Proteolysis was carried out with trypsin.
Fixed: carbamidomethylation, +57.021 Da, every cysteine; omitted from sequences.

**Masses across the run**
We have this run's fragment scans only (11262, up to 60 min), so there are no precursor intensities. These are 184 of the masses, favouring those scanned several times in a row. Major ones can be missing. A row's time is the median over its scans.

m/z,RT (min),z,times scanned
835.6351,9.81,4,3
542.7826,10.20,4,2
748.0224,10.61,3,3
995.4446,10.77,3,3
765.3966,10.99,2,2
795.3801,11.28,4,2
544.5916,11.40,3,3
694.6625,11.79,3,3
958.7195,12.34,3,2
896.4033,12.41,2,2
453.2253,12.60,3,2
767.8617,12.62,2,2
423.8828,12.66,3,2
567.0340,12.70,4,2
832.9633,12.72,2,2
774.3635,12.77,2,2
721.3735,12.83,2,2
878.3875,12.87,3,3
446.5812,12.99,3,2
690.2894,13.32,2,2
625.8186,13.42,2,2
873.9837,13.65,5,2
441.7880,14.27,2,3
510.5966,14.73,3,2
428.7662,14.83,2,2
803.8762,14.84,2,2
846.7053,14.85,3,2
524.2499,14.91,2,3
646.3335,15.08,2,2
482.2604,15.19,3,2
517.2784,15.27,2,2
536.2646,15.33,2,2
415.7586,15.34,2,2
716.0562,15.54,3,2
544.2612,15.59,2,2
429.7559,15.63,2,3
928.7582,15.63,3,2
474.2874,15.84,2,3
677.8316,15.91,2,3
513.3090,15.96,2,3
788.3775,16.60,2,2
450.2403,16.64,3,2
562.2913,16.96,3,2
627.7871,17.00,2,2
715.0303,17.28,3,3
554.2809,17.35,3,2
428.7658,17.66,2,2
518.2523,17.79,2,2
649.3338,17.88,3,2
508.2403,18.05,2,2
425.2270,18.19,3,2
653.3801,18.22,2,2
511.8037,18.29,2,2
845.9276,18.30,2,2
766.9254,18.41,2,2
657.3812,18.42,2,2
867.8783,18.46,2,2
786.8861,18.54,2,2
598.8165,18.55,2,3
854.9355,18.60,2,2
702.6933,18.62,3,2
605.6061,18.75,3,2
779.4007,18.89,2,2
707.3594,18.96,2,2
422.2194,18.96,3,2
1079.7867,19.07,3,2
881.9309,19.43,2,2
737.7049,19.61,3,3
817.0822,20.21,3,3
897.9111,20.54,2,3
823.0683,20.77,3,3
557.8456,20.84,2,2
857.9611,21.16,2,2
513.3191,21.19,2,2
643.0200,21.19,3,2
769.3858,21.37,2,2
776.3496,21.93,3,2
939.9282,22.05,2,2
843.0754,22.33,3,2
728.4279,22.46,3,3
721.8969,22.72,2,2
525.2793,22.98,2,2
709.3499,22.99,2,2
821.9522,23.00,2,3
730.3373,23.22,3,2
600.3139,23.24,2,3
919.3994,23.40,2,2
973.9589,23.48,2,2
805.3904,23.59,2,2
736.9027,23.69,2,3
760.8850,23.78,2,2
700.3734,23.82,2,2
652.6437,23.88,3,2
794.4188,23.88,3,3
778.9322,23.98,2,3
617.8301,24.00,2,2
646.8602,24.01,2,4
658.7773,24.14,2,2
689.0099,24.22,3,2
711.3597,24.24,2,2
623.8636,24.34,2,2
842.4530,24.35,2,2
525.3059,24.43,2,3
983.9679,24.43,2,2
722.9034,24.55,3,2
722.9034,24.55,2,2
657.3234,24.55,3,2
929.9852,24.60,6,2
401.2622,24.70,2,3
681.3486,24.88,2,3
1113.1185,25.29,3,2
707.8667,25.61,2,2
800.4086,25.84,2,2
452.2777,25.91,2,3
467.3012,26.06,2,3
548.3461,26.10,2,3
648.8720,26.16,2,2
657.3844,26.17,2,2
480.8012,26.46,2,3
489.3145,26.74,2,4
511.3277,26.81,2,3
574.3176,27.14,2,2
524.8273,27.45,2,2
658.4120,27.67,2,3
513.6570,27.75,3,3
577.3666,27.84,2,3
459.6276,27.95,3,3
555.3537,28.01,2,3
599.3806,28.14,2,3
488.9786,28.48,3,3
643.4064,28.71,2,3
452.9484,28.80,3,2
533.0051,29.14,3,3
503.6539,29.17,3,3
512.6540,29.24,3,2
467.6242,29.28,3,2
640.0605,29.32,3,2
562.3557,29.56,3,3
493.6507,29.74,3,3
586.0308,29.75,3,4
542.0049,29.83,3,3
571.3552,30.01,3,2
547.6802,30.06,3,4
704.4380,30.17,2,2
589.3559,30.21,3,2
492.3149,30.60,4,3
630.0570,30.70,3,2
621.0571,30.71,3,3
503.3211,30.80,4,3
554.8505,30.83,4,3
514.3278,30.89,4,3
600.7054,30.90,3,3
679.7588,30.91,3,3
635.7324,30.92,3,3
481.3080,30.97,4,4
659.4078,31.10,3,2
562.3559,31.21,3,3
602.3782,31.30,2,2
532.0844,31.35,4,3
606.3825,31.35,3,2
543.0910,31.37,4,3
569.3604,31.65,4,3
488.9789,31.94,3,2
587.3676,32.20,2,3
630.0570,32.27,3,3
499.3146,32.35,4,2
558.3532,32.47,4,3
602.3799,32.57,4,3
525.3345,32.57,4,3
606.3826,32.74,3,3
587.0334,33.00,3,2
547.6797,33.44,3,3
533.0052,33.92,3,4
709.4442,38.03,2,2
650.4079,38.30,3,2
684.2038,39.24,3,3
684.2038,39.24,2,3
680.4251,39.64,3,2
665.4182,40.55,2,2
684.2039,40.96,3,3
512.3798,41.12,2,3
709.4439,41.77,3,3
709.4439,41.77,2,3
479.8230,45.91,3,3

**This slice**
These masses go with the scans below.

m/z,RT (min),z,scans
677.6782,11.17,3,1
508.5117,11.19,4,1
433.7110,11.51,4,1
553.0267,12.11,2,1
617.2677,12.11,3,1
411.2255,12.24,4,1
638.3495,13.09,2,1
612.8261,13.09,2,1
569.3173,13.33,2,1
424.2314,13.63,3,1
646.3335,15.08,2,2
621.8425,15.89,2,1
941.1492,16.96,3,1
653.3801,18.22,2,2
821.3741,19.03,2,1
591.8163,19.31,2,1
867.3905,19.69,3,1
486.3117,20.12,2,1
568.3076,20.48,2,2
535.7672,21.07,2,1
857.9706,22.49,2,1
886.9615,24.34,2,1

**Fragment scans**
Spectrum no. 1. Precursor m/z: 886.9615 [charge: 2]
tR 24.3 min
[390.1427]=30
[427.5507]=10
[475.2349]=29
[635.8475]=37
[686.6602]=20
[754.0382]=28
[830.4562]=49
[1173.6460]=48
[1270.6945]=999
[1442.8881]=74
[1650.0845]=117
Assigned peaks:
- y7, 830.4562
- y10, 1173.6460
- y11, 1270.6945
- y11++, 635.8475
- b4, 390.1427
Candidate sequences:
1. M[Oxidation]QGGLPPVFPLWTSAR	probable, 90%

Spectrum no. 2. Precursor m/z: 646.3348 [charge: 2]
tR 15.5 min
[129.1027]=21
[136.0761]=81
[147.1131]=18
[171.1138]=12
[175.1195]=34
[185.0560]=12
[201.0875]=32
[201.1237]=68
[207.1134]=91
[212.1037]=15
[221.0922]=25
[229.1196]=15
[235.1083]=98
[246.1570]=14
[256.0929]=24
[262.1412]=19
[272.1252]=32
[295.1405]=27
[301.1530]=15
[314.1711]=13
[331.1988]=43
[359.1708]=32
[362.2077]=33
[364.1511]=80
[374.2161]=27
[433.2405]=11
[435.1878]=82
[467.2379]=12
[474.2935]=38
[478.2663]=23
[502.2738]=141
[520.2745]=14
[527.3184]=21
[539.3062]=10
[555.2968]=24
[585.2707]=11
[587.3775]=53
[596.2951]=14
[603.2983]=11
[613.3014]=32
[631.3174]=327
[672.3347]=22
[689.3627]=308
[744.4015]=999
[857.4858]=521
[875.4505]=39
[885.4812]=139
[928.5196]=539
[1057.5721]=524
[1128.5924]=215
Assigned peaks:
- y1, 175.1195
- y2, 246.1570
- y3, 374.2161
- y4, 502.2738
- y5, 631.3174
- y6, 744.4015
- y7, 857.4858
- y8, 928.5196
- y9, 1057.5721
- b2, 235.1083
- b3, 364.1511
- b4, 435.1878
- y5-H2O, 613.3014
- a2, 207.1134
- AE internal, 201.0875
- AEA internal, 272.1252
- EAI internal, 314.1711
- Imm-Y, 136.0761
Candidate sequences:
1. YAEAILEQQAR	confident, 99%

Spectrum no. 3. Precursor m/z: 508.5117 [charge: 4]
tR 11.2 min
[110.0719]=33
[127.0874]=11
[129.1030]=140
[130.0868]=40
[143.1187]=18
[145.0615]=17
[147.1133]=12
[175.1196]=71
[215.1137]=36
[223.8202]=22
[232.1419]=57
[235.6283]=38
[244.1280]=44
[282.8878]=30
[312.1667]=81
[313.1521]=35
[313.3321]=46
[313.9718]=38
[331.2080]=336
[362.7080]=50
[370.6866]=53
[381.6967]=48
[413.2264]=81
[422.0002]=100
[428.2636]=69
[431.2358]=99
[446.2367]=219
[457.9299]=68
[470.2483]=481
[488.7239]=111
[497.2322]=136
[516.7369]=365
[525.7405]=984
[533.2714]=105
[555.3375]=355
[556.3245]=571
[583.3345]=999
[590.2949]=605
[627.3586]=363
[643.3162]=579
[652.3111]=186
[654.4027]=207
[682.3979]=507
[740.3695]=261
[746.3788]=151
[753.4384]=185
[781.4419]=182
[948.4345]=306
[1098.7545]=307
Assigned peaks:
- y1, 175.1196
- y2, 232.1419
- y3, 331.2080
- y4, 446.2367
- y5, 533.2714
- y6, 590.2949
- y8, 746.3788
- y10, 948.4345
- b3, 413.2264
- b4, 470.2483
- b4++, 235.6283
- b5, 583.3345
- b6, 682.3979
- b7, 753.4384
- b12++, 643.3162
- y2-NH3, 215.1137
- a5, 555.3375
- a6, 654.4027
- SG internal, 145.0615
- DK internal, 244.1280
Candidate sequences:
1. RQQGLVASDKDSGVGSDVGR	confident, 99%

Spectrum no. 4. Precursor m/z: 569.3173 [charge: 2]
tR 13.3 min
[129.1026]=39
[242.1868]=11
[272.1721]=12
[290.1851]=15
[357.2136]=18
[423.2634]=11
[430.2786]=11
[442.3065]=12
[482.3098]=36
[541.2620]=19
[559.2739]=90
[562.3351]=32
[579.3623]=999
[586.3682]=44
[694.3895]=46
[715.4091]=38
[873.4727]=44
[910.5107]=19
Assigned peaks:
- y2, 272.1721
- y4, 482.3098
- y5, 579.3623
- y5++, 290.1851
- y6, 694.3895
- b5, 559.2739
- y5-NH3, 562.3351
- b5-H2O, 541.2620
- LK internal, 242.1868
- DLK internal, 357.2136
Candidate sequences:
1. SDLKDPPIPR	probable, 90%

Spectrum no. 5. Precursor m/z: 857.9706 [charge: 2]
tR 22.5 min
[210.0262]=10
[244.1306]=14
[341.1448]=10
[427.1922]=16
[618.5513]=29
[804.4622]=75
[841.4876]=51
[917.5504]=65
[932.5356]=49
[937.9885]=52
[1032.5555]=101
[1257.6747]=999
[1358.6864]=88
Assigned peaks:
- y8, 804.4622
- y9, 917.5504
- y10, 1032.5555
- y12, 1257.6747
- b3, 244.1306
- PQD internal, 341.1448
Candidate sequences:
1. SVGLTPQDLSALTGVTR	probable, 90%

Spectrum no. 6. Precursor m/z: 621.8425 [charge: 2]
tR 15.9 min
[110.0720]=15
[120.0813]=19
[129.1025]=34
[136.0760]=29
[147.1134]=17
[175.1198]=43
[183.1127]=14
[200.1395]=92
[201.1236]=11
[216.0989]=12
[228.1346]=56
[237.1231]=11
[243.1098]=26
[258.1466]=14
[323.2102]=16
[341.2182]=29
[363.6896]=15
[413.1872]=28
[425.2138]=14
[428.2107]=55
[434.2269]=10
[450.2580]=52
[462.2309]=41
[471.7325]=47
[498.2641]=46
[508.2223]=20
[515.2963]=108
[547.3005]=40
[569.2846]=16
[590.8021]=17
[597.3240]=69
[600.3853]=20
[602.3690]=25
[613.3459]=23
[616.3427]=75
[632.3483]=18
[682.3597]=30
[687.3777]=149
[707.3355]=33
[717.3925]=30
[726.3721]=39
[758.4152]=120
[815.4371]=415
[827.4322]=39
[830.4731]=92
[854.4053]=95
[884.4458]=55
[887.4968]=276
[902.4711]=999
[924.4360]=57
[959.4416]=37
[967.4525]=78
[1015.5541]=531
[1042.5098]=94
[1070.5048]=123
Assigned peaks:
- y1, 175.1198
- y5, 515.2963
- y6, 616.3427
- y7, 687.3777
- y8, 758.4152
- y9, 815.4371
- y10, 902.4711
- y11, 1015.5541
- b2, 228.1346
- b3, 341.2182
- y5-NH3, 498.2641
- b3-H2O, 323.2102
- a2, 200.1395
- LS-H2O internal, 183.1127
- LS internal, 201.1236
- SGA internal, 216.0989
- LSG internal, 258.1466
Candidate sequences:
1. NLLSGAATPSGVR	confident, 99%

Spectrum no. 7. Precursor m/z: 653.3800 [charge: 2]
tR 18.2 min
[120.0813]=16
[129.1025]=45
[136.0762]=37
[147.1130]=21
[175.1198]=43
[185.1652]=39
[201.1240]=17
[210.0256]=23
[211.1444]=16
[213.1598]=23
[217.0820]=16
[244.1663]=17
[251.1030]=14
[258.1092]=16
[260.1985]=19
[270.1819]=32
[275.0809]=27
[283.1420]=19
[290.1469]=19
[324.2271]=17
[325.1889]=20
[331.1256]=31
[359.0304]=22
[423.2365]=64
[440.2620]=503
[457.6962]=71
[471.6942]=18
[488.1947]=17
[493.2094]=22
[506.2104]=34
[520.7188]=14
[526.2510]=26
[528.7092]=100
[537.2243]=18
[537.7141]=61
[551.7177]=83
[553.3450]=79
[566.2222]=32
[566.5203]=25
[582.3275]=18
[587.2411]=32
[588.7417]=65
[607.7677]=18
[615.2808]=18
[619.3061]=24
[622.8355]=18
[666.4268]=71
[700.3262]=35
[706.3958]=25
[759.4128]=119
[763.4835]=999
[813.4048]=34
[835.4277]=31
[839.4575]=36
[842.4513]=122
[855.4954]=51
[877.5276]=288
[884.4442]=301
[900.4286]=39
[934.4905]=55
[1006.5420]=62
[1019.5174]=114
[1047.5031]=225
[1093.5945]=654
Assigned peaks:
- y1, 175.1198
- y4, 440.2620
- y5, 553.3450
- y6, 666.4268
- y7, 763.4835
- y8, 877.5276
- y10, 1093.5945
- b2, 213.1598
- y4-NH3, 423.2365
- b5-NH3, 526.2510
- a2, 185.1652
- LS internal, 201.1240
- PL internal, 211.1444
- SE internal, 217.0820
- PLL internal, 324.2271
- NPL internal, 325.1889
- SEN internal, 331.1256
Candidate sequences:
1. VLSENPLLPPAR	confident, 99%

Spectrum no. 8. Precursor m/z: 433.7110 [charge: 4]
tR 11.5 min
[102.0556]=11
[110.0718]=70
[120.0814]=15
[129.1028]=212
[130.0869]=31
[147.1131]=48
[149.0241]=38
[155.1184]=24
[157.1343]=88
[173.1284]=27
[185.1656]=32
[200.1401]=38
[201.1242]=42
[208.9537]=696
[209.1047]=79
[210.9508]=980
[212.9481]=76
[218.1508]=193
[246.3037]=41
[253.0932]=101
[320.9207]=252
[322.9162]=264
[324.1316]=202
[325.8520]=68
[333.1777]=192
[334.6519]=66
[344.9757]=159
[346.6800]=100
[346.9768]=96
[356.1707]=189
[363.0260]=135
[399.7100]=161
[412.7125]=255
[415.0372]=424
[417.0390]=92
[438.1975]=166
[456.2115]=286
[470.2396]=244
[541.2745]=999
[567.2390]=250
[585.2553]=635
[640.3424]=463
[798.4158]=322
Assigned peaks:
- y1, 147.1131
- y2, 218.1508
- y3, 333.1777
- y4, 470.2396
- y5, 541.2745
- y6, 640.3424
- y8, 798.4158
- y8++, 399.7100
- y1-H2O, 129.1028
- y1-NH3, 130.0869
- y2-H2O, 200.1401
- y2-NH3, 201.1242
- b4-H2O, 456.2115
- b5-H2O, 585.2553
- a1, 102.0556
- AH internal, 209.1047
- HD internal, 253.0932
- AHD internal, 324.1316
- Imm-H, 110.0718
Candidate sequences:
1. ETKDEM[Oxidation]ALGTVAHDAK	probable, 90%

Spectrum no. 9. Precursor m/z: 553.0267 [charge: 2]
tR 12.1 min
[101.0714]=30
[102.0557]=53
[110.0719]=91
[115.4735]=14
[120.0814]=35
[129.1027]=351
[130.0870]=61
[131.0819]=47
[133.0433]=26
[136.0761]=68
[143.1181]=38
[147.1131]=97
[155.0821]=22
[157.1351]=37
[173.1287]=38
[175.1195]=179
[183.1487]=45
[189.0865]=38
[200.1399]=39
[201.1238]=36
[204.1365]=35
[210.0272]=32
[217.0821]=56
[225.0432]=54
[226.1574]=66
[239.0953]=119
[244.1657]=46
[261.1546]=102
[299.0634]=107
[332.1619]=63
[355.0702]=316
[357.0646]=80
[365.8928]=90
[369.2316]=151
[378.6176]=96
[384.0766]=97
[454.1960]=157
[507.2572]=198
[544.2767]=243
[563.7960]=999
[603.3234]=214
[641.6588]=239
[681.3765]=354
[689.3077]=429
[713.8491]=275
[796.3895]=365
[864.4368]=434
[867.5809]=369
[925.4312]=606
Assigned peaks: nothing assigned
Candidate sequences: none found

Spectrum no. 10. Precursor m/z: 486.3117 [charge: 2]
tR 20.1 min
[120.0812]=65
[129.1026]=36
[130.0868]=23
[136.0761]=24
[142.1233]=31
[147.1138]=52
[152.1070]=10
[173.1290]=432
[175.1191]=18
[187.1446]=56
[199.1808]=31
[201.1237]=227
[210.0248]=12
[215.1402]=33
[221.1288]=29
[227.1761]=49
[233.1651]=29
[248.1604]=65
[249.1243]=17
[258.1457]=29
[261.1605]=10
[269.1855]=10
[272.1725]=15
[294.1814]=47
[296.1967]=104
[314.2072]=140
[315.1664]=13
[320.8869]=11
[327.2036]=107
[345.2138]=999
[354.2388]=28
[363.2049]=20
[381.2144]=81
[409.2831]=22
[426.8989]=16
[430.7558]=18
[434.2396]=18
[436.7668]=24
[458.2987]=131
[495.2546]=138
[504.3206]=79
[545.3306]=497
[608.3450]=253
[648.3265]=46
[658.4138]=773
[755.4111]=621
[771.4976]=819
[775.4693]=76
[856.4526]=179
Assigned peaks:
- y1, 147.1138
- y2, 248.1604
- y3, 345.2138
- y4, 458.2987
- y5, 545.3306
- y6, 658.4138
- y7, 771.4976
- b2, 201.1237
- b3, 314.2072
- y1-H2O, 129.1026
- y1-NH3, 130.0868
- y3-H2O, 327.2036
- b3-H2O, 296.1967
- b4-H2O, 409.2831
- a2, 173.1290
- LL-CO internal, 199.1808
- LL internal, 227.1761
Candidate sequences:
1. SLLLSLPTK	confident, 99%
Likely interfering peptide: LTFLNSFK, charge 2, m/z 485.27; its peaks: b2 215.1402, y2 294.1814, y3 381.2144, y4 495.2546, y5 608.3450, y6 755.4111, y7 856.4526

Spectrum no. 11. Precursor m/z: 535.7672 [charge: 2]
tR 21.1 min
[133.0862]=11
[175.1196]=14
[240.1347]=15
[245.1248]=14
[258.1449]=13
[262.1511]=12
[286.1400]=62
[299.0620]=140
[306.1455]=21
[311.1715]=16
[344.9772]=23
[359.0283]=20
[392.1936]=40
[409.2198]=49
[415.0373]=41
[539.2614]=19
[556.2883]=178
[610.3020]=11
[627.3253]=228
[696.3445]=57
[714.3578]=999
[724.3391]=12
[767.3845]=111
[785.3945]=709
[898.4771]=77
Assigned peaks:
- y1, 175.1196
- y2, 262.1511
- y3, 409.2198
- y4, 556.2883
- y5, 627.3253
- y6, 714.3578
- y7, 785.3945
- y8, 898.4771
- b3, 286.1400
- y2-NH3, 245.1248
- y3-NH3, 392.1936
- y4-NH3, 539.2614
- y5-NH3, 610.3020
- y6-H2O, 696.3445
- y7-H2O, 767.3845
- a3, 258.1449
- SAF internal, 306.1455
Candidate sequences:
1. GDLASAFFSR	confident, 99%

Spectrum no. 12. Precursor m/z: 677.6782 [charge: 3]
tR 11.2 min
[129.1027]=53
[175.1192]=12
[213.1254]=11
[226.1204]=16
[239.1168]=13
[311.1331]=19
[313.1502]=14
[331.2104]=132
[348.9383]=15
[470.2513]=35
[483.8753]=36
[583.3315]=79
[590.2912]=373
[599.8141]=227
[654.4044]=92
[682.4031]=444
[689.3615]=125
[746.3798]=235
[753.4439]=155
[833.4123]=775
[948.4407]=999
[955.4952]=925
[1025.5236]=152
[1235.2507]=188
Same neutral mass as scan 3, at another charge and at about the same time. Shared peaks include scan 3's b5, b6, b7, y1, y3, y6, y8 and y10.
Assigned peaks:
- y1, 175.1192
- y3, 331.2104
- y6, 590.2912
- y7, 689.3615
- y8, 746.3798
- y9, 833.4123
- y10, 948.4407
- b4, 470.2513
- b5, 583.3315
- b6, 682.4031
- b7, 753.4439
- b9, 955.4952
- b11++, 599.8141
- a6, 654.4044
Candidate sequences:
1. RQQGLVASDKDSGVGSDVGR	confident, 99%

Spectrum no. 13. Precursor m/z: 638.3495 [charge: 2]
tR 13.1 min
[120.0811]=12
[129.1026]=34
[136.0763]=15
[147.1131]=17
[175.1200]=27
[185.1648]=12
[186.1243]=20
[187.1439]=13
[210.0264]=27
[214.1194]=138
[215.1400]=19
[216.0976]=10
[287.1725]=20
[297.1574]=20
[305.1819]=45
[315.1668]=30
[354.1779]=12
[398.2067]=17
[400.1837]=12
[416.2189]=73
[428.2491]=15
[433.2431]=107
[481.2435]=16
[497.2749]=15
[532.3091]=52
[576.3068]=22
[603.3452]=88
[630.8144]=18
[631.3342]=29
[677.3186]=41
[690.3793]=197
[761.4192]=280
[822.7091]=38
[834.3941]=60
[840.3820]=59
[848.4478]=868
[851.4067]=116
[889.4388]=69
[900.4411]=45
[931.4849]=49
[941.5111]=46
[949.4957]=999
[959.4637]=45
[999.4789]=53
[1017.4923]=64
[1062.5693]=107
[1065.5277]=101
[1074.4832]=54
Assigned peaks:
- y1, 147.1131
- y3, 305.1819
- y4, 433.2431
- y5, 532.3091
- y6, 603.3452
- y7, 690.3793
- y8, 761.4192
- y9, 848.4478
- y10, 949.4957
- y11, 1062.5693
- b3, 214.1194
- b5, 428.2491
- y1-H2O, 129.1026
- y3-H2O, 287.1725
- y4-NH3, 416.2189
- y10-H2O, 931.4849
- b6-H2O, 497.2749
- a3, 186.1243
- IT-CO internal, 187.1439
- IT internal, 215.1400
- QS internal, 216.0976
- VQS-H2O internal, 297.1574
- VQS internal, 315.1668
Candidate sequences:
1. GGVITSASAVQSAK	confident, 99%

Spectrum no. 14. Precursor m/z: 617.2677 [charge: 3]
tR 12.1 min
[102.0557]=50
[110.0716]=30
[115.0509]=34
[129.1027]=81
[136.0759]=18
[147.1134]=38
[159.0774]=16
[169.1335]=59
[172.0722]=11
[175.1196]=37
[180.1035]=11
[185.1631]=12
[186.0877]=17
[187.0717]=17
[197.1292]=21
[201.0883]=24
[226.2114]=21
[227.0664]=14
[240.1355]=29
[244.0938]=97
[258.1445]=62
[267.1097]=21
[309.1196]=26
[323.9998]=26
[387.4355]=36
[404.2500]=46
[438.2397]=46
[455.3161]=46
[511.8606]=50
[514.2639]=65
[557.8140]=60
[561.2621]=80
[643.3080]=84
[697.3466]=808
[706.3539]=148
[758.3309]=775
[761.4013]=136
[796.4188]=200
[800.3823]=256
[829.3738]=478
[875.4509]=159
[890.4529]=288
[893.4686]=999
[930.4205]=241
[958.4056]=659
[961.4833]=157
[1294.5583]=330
Assigned peaks:
- y1, 147.1134
- y3, 404.2500
- y6, 761.4013
- y7, 890.4529
- y8, 961.4833
- y9++, 561.2621
- b2, 115.0509
- b3, 244.0938
- y1-H2O, 129.1027
- y2-H2O, 258.1445
- Imm-E, 102.0557
Candidate sequences:
1. GGEAGNAGDCAEDLEKEK	probable, 90%
Likely interfering peptide: LREDENAEPVGTTYQK, charge 3, m/z 617.30; its peaks: y3 438.2397, b4 514.2639, b5 643.3080, y7 796.4188

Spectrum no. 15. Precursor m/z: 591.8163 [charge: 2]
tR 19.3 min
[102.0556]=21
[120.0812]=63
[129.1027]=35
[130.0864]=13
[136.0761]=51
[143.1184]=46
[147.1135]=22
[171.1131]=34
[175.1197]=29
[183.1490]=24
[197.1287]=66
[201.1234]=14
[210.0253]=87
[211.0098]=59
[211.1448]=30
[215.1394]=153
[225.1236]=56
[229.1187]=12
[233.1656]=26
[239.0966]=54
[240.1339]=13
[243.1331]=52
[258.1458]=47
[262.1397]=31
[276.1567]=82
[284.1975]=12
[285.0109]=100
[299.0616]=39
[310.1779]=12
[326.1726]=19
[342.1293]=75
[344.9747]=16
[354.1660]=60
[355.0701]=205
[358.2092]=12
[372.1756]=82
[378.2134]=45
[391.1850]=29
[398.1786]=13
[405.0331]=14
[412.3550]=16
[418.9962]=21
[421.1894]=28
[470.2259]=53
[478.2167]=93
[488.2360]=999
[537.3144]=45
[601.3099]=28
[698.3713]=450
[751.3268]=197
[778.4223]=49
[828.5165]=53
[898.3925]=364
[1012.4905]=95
Assigned peaks:
- y1, 147.1135
- y2, 276.1567
- y3, 391.1850
- y4, 488.2360
- y5, 601.3099
- y6, 698.3713
- b2, 243.1331
- b3, 372.1756
- y1-H2O, 129.1027
- y1-NH3, 130.0864
- y2-H2O, 258.1458
- y4-H2O, 470.2259
- b2-H2O, 225.1236
- b3-H2O, 354.1660
- a1, 102.0556
- a2, 215.1394
- IP-CO internal, 183.1490
- IP internal, 211.1448
- IPD internal, 326.1726
- PDE internal, 342.1293
Candidate sequences:
1. EIEIPIPDEK	confident, 99%

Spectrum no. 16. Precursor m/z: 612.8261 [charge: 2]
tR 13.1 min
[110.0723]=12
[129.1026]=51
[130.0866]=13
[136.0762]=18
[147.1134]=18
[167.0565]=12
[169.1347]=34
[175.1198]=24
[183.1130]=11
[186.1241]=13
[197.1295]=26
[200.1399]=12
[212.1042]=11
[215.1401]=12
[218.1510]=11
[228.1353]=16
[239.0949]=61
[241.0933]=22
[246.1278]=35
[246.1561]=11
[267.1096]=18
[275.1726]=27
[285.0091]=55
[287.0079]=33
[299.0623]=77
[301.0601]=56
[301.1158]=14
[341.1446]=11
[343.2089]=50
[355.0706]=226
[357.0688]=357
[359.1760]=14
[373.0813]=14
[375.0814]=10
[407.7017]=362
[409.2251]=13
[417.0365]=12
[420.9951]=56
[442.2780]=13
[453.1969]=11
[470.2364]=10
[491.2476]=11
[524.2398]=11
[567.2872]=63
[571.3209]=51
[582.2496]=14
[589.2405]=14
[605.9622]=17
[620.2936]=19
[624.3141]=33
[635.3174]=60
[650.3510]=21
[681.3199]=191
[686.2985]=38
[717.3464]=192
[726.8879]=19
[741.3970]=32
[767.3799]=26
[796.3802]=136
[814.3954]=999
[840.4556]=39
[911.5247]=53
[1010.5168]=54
Assigned peaks:
- y1, 147.1134
- y5, 491.2476
- y6, 620.2936
- y7, 717.3464
- y7++, 359.1760
- y8, 814.3954
- y8++, 407.7017
- y10, 1010.5168
- b2, 215.1401
- y1-H2O, 129.1026
- y1-NH3, 130.0866
- y2-H2O, 186.1241
- y8-H2O, 796.3802
- b2-H2O, 197.1295
- PPEE internal, 453.1969
- PPEEA internal, 524.2398
Candidate sequences:
1. LTPVPPEEASGK	confident, 99%

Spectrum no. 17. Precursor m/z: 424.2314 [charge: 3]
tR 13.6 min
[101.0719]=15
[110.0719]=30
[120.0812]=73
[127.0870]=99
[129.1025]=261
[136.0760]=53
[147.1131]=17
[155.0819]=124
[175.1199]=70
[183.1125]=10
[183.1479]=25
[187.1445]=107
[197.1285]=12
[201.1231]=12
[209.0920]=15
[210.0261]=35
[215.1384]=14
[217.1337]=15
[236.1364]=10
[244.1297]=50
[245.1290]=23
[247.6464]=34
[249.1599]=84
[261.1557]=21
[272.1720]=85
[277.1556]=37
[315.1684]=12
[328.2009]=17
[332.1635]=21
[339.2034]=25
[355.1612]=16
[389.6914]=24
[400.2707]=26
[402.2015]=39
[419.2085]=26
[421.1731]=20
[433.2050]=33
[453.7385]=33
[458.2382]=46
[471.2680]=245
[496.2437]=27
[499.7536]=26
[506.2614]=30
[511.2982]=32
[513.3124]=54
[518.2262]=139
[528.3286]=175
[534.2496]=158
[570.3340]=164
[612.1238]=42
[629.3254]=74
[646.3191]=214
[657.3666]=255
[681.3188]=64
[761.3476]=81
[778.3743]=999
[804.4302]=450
Assigned peaks:
- y2, 261.1557
- y4, 433.2050
- y5, 534.2496
- y6, 681.3188
- y7, 778.3743
- y7++, 389.6914
- y8++, 453.7385
- b2, 155.0819
- y2-NH3, 244.1297
- y7-NH3, 761.3476
- a2, 127.0870
- TGDK internal, 402.2015
- FTGD internal, 421.1731
- PFTGD internal, 518.2262
- PFTGDK internal, 646.3191
- Imm-F, 120.0812
Candidate sequences:
1. GPIPKPFTGDKN	confident, 99%

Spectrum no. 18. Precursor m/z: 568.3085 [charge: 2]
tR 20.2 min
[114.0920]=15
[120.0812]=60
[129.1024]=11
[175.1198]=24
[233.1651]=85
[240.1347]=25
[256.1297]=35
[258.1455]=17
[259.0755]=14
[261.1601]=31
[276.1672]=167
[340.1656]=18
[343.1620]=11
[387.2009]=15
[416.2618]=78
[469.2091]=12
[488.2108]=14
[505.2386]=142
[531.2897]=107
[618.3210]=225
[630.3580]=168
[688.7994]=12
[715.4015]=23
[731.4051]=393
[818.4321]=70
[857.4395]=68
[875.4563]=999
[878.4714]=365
Assigned peaks:
- y1, 175.1198
- y2, 276.1672
- y5, 505.2386
- y6, 618.3210
- y7, 731.4051
- y8, 818.4321
- y9, 875.4563
- b2, 261.1601
- y5-NH3, 488.2108
- y9-H2O, 857.4395
- b4-H2O, 387.2009
- a2, 233.1651
- LGS-H2O internal, 240.1347
- LGS internal, 258.1455
- LGGD internal, 343.1620
- Imm-F, 120.0812
Candidate sequences:
1. FLGSLLGGDTR	confident, 99%

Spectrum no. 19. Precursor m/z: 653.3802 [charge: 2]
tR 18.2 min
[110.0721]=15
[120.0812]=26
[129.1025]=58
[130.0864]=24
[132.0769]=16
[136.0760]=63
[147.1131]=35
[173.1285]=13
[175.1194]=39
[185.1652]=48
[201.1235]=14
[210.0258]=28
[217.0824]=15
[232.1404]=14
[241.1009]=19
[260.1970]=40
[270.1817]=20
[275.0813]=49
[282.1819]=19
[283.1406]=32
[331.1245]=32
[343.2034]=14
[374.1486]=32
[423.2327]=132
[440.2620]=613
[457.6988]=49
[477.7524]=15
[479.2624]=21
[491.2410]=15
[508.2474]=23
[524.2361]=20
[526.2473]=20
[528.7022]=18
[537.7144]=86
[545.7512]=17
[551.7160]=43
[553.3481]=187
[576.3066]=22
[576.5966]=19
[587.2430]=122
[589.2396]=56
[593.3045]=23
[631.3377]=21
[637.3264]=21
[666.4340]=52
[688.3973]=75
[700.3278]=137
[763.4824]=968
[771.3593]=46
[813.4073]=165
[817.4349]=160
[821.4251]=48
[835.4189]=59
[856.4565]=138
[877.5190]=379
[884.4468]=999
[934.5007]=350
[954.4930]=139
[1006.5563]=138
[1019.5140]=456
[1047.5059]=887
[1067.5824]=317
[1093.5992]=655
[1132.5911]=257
The same precursor as scan 7 and at about the same time. The peaks in common include scan 7's y1, y4, y5, y6, y7, y8 and y10.
Assigned peaks:
- y1, 175.1194
- y3, 343.2034
- y4, 440.2620
- y5, 553.3481
- y6, 666.4340
- y7, 763.4824
- y8, 877.5190
- y9, 1006.5563
- y10, 1093.5992
- y4-NH3, 423.2327
- b3-H2O, 282.1819
- b5-NH3, 526.2473
- a2, 185.1652
- SEN internal, 331.1245
Candidate sequences:
1. VLSENPLLPPAR	confident, 99%

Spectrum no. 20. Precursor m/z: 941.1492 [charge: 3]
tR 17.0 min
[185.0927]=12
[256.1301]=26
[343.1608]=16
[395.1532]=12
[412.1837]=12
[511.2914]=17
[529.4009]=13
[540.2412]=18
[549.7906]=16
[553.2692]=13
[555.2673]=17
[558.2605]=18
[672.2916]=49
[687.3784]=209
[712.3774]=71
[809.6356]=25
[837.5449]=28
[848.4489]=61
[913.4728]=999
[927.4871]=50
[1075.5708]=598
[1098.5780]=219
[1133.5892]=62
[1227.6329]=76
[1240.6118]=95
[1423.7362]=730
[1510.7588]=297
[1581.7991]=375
Assigned peaks:
- y7, 687.3784
- y9, 913.4728
- y11, 1098.5780
- y11++, 549.7906
- y12, 1227.6329
- y14, 1423.7362
- y14++, 712.3774
- y15, 1510.7588
- y16, 1581.7991
- y22++, 1075.5708
- b2, 185.0927
- b3, 256.1301
- b4, 343.1608
- b6, 558.2605
- b7, 672.2916
- b13, 1240.6118
- b5-H2O, 412.1837
- b6-H2O, 540.2412
Candidate sequences:
1. SPASSQNPSLSALASPVEGKPEPAGVSTR	probable, 90%

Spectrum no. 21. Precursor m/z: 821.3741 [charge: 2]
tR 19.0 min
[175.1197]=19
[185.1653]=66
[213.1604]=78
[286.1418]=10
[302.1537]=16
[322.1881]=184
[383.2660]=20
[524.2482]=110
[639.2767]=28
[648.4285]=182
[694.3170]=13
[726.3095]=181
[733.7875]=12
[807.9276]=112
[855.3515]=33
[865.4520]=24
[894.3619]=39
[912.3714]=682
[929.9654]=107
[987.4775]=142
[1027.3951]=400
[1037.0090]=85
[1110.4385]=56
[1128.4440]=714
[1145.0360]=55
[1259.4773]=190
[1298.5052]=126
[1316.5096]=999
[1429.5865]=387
Assigned peaks:
- y1, 175.1197
- y2, 322.1881
- y4, 524.2482
- y5, 639.2767
- y6, 726.3095
- y7, 855.3515
- y8, 912.3714
- y9, 1027.3951
- y10, 1128.4440
- y11, 1259.4773
- y12, 1316.5096
- y13, 1429.5865
- b2, 213.1604
- b4, 383.2660
- y8-H2O, 894.3619
- y10-H2O, 1110.4385
- y12-H2O, 1298.5052
- a2, 185.1653
- IGM internal, 302.1537
Candidate sequences:
1. LVIGMTDGESDSDFR	confident, 99%

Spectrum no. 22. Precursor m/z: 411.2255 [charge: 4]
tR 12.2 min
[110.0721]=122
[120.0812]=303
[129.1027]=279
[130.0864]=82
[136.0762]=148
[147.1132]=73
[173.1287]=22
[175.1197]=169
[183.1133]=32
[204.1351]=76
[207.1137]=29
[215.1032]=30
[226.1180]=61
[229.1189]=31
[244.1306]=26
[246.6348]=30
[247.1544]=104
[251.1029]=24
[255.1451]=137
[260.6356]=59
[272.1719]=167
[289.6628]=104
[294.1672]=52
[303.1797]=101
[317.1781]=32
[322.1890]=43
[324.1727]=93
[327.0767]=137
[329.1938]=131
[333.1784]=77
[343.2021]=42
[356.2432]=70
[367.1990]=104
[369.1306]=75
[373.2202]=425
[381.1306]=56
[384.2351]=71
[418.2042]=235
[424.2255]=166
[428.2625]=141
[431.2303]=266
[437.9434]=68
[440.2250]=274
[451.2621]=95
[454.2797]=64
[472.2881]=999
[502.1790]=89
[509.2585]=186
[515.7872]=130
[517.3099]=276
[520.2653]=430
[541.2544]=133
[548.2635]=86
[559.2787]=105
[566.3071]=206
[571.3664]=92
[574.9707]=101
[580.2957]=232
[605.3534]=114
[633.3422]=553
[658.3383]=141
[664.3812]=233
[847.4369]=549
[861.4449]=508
Assigned peaks:
- y1, 147.1132
- y4, 517.3099
- y5, 664.3812
- b3, 384.2351
- b5++, 289.6628
- b6++, 333.1784
- b8++, 440.2250
- y1-H2O, 129.1027
- y1-NH3, 130.0864
- y6-H2O++, 373.2202
- y7-NH3++, 431.2303
- b6-H2O++, 324.1727
- b8-H2O, 861.4449
- a3, 356.2432
- GSV-H2O internal, 226.1180
- GSV internal, 244.1306
- Imm-H, 110.0721
- Imm-F, 120.0812
Candidate sequences:
1. RQVHGSVDVFDRVK	likely, 80%

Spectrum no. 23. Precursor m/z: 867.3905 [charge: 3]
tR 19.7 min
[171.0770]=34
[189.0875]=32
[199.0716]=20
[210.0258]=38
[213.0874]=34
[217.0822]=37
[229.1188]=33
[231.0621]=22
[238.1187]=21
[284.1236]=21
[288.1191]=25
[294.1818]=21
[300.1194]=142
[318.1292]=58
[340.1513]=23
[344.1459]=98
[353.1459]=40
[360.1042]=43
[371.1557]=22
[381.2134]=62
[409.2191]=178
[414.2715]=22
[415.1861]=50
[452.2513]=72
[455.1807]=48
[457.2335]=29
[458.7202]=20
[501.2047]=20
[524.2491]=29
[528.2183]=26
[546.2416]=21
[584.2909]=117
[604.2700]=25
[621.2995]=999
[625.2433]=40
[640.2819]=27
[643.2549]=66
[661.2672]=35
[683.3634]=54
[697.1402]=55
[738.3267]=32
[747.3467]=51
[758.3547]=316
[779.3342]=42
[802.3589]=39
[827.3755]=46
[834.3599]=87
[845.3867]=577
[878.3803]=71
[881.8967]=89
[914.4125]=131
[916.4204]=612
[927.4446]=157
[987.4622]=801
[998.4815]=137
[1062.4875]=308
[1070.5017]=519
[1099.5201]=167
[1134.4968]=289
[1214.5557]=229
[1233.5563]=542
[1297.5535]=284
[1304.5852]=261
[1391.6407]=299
Assigned peaks:
- y3, 409.2191
- y4, 524.2491
- y5, 621.2995
- y6, 758.3547
- y8++, 458.7202
- y9, 987.4622
- y10, 1134.4968
- y11, 1297.5535
- y16++, 878.3803
- b2, 189.0875
- b3, 318.1292
- b5, 546.2416
- b6, 661.2672
- b8, 845.3867
- b9, 916.4204
- y5-NH3, 604.2700
- y10-CH4SO, 1070.5017
- y11-CH4SO, 1233.5563
- y11-H2O++, 640.2819
- y13-CH4SO, 1391.6407
- y15-NH3++, 834.3599
- b2-H2O, 171.0770
- b3-H2O, 300.1194
- b6-H2O, 643.2549
- b8-H2O, 827.3755
- b12-H2O, 1214.5557
- SE-H2O internal, 199.0716
- PD internal, 213.0874
- SE internal, 217.0822
- LD internal, 229.1188
- DD internal, 231.0621
- LDD internal, 344.1459
Candidate sequences:
1. TSELDDLAAQTSAYM[Oxidation]AASHPDFSR	confident, 99%

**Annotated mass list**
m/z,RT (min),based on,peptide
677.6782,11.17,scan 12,RQQGLVASDKDSGVGSDVGR
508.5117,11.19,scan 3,RQQGLVASDKDSGVGSDVGR
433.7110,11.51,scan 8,ETKDEM[Oxidation]ALGTVAHDAK
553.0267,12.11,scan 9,unknown
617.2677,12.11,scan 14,GGEAGNAGDCAEDLEKEK
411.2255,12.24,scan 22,RQVHGSVDVFDRVK (uncertain)
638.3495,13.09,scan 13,GGVITSASAVQSAK
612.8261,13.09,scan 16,LTPVPPEEASGK
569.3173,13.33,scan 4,SDLKDPPIPR
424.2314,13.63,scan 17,GPIPKPFTGDKN
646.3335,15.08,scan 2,YAEAILEQQAR
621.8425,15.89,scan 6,NLLSGAATPSGVR
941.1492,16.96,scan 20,SPASSQNPSLSALASPVEGKPEPAGVSTR
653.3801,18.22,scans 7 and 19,VLSENPLLPPAR
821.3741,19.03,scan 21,LVIGMTDGESDSDFR
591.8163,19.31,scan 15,EIEIPIPDEK
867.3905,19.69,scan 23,TSELDDLAAQTSAYM[Oxidation]AASHPDFSR
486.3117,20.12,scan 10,SLLLSLPTK
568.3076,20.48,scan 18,FLGSLLGGDTR
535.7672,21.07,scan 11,GDLASAFFSR
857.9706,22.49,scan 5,SVGLTPQDLSALTGVTR
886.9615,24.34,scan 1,M[Oxidation]QGGLPPVFPLWTSAR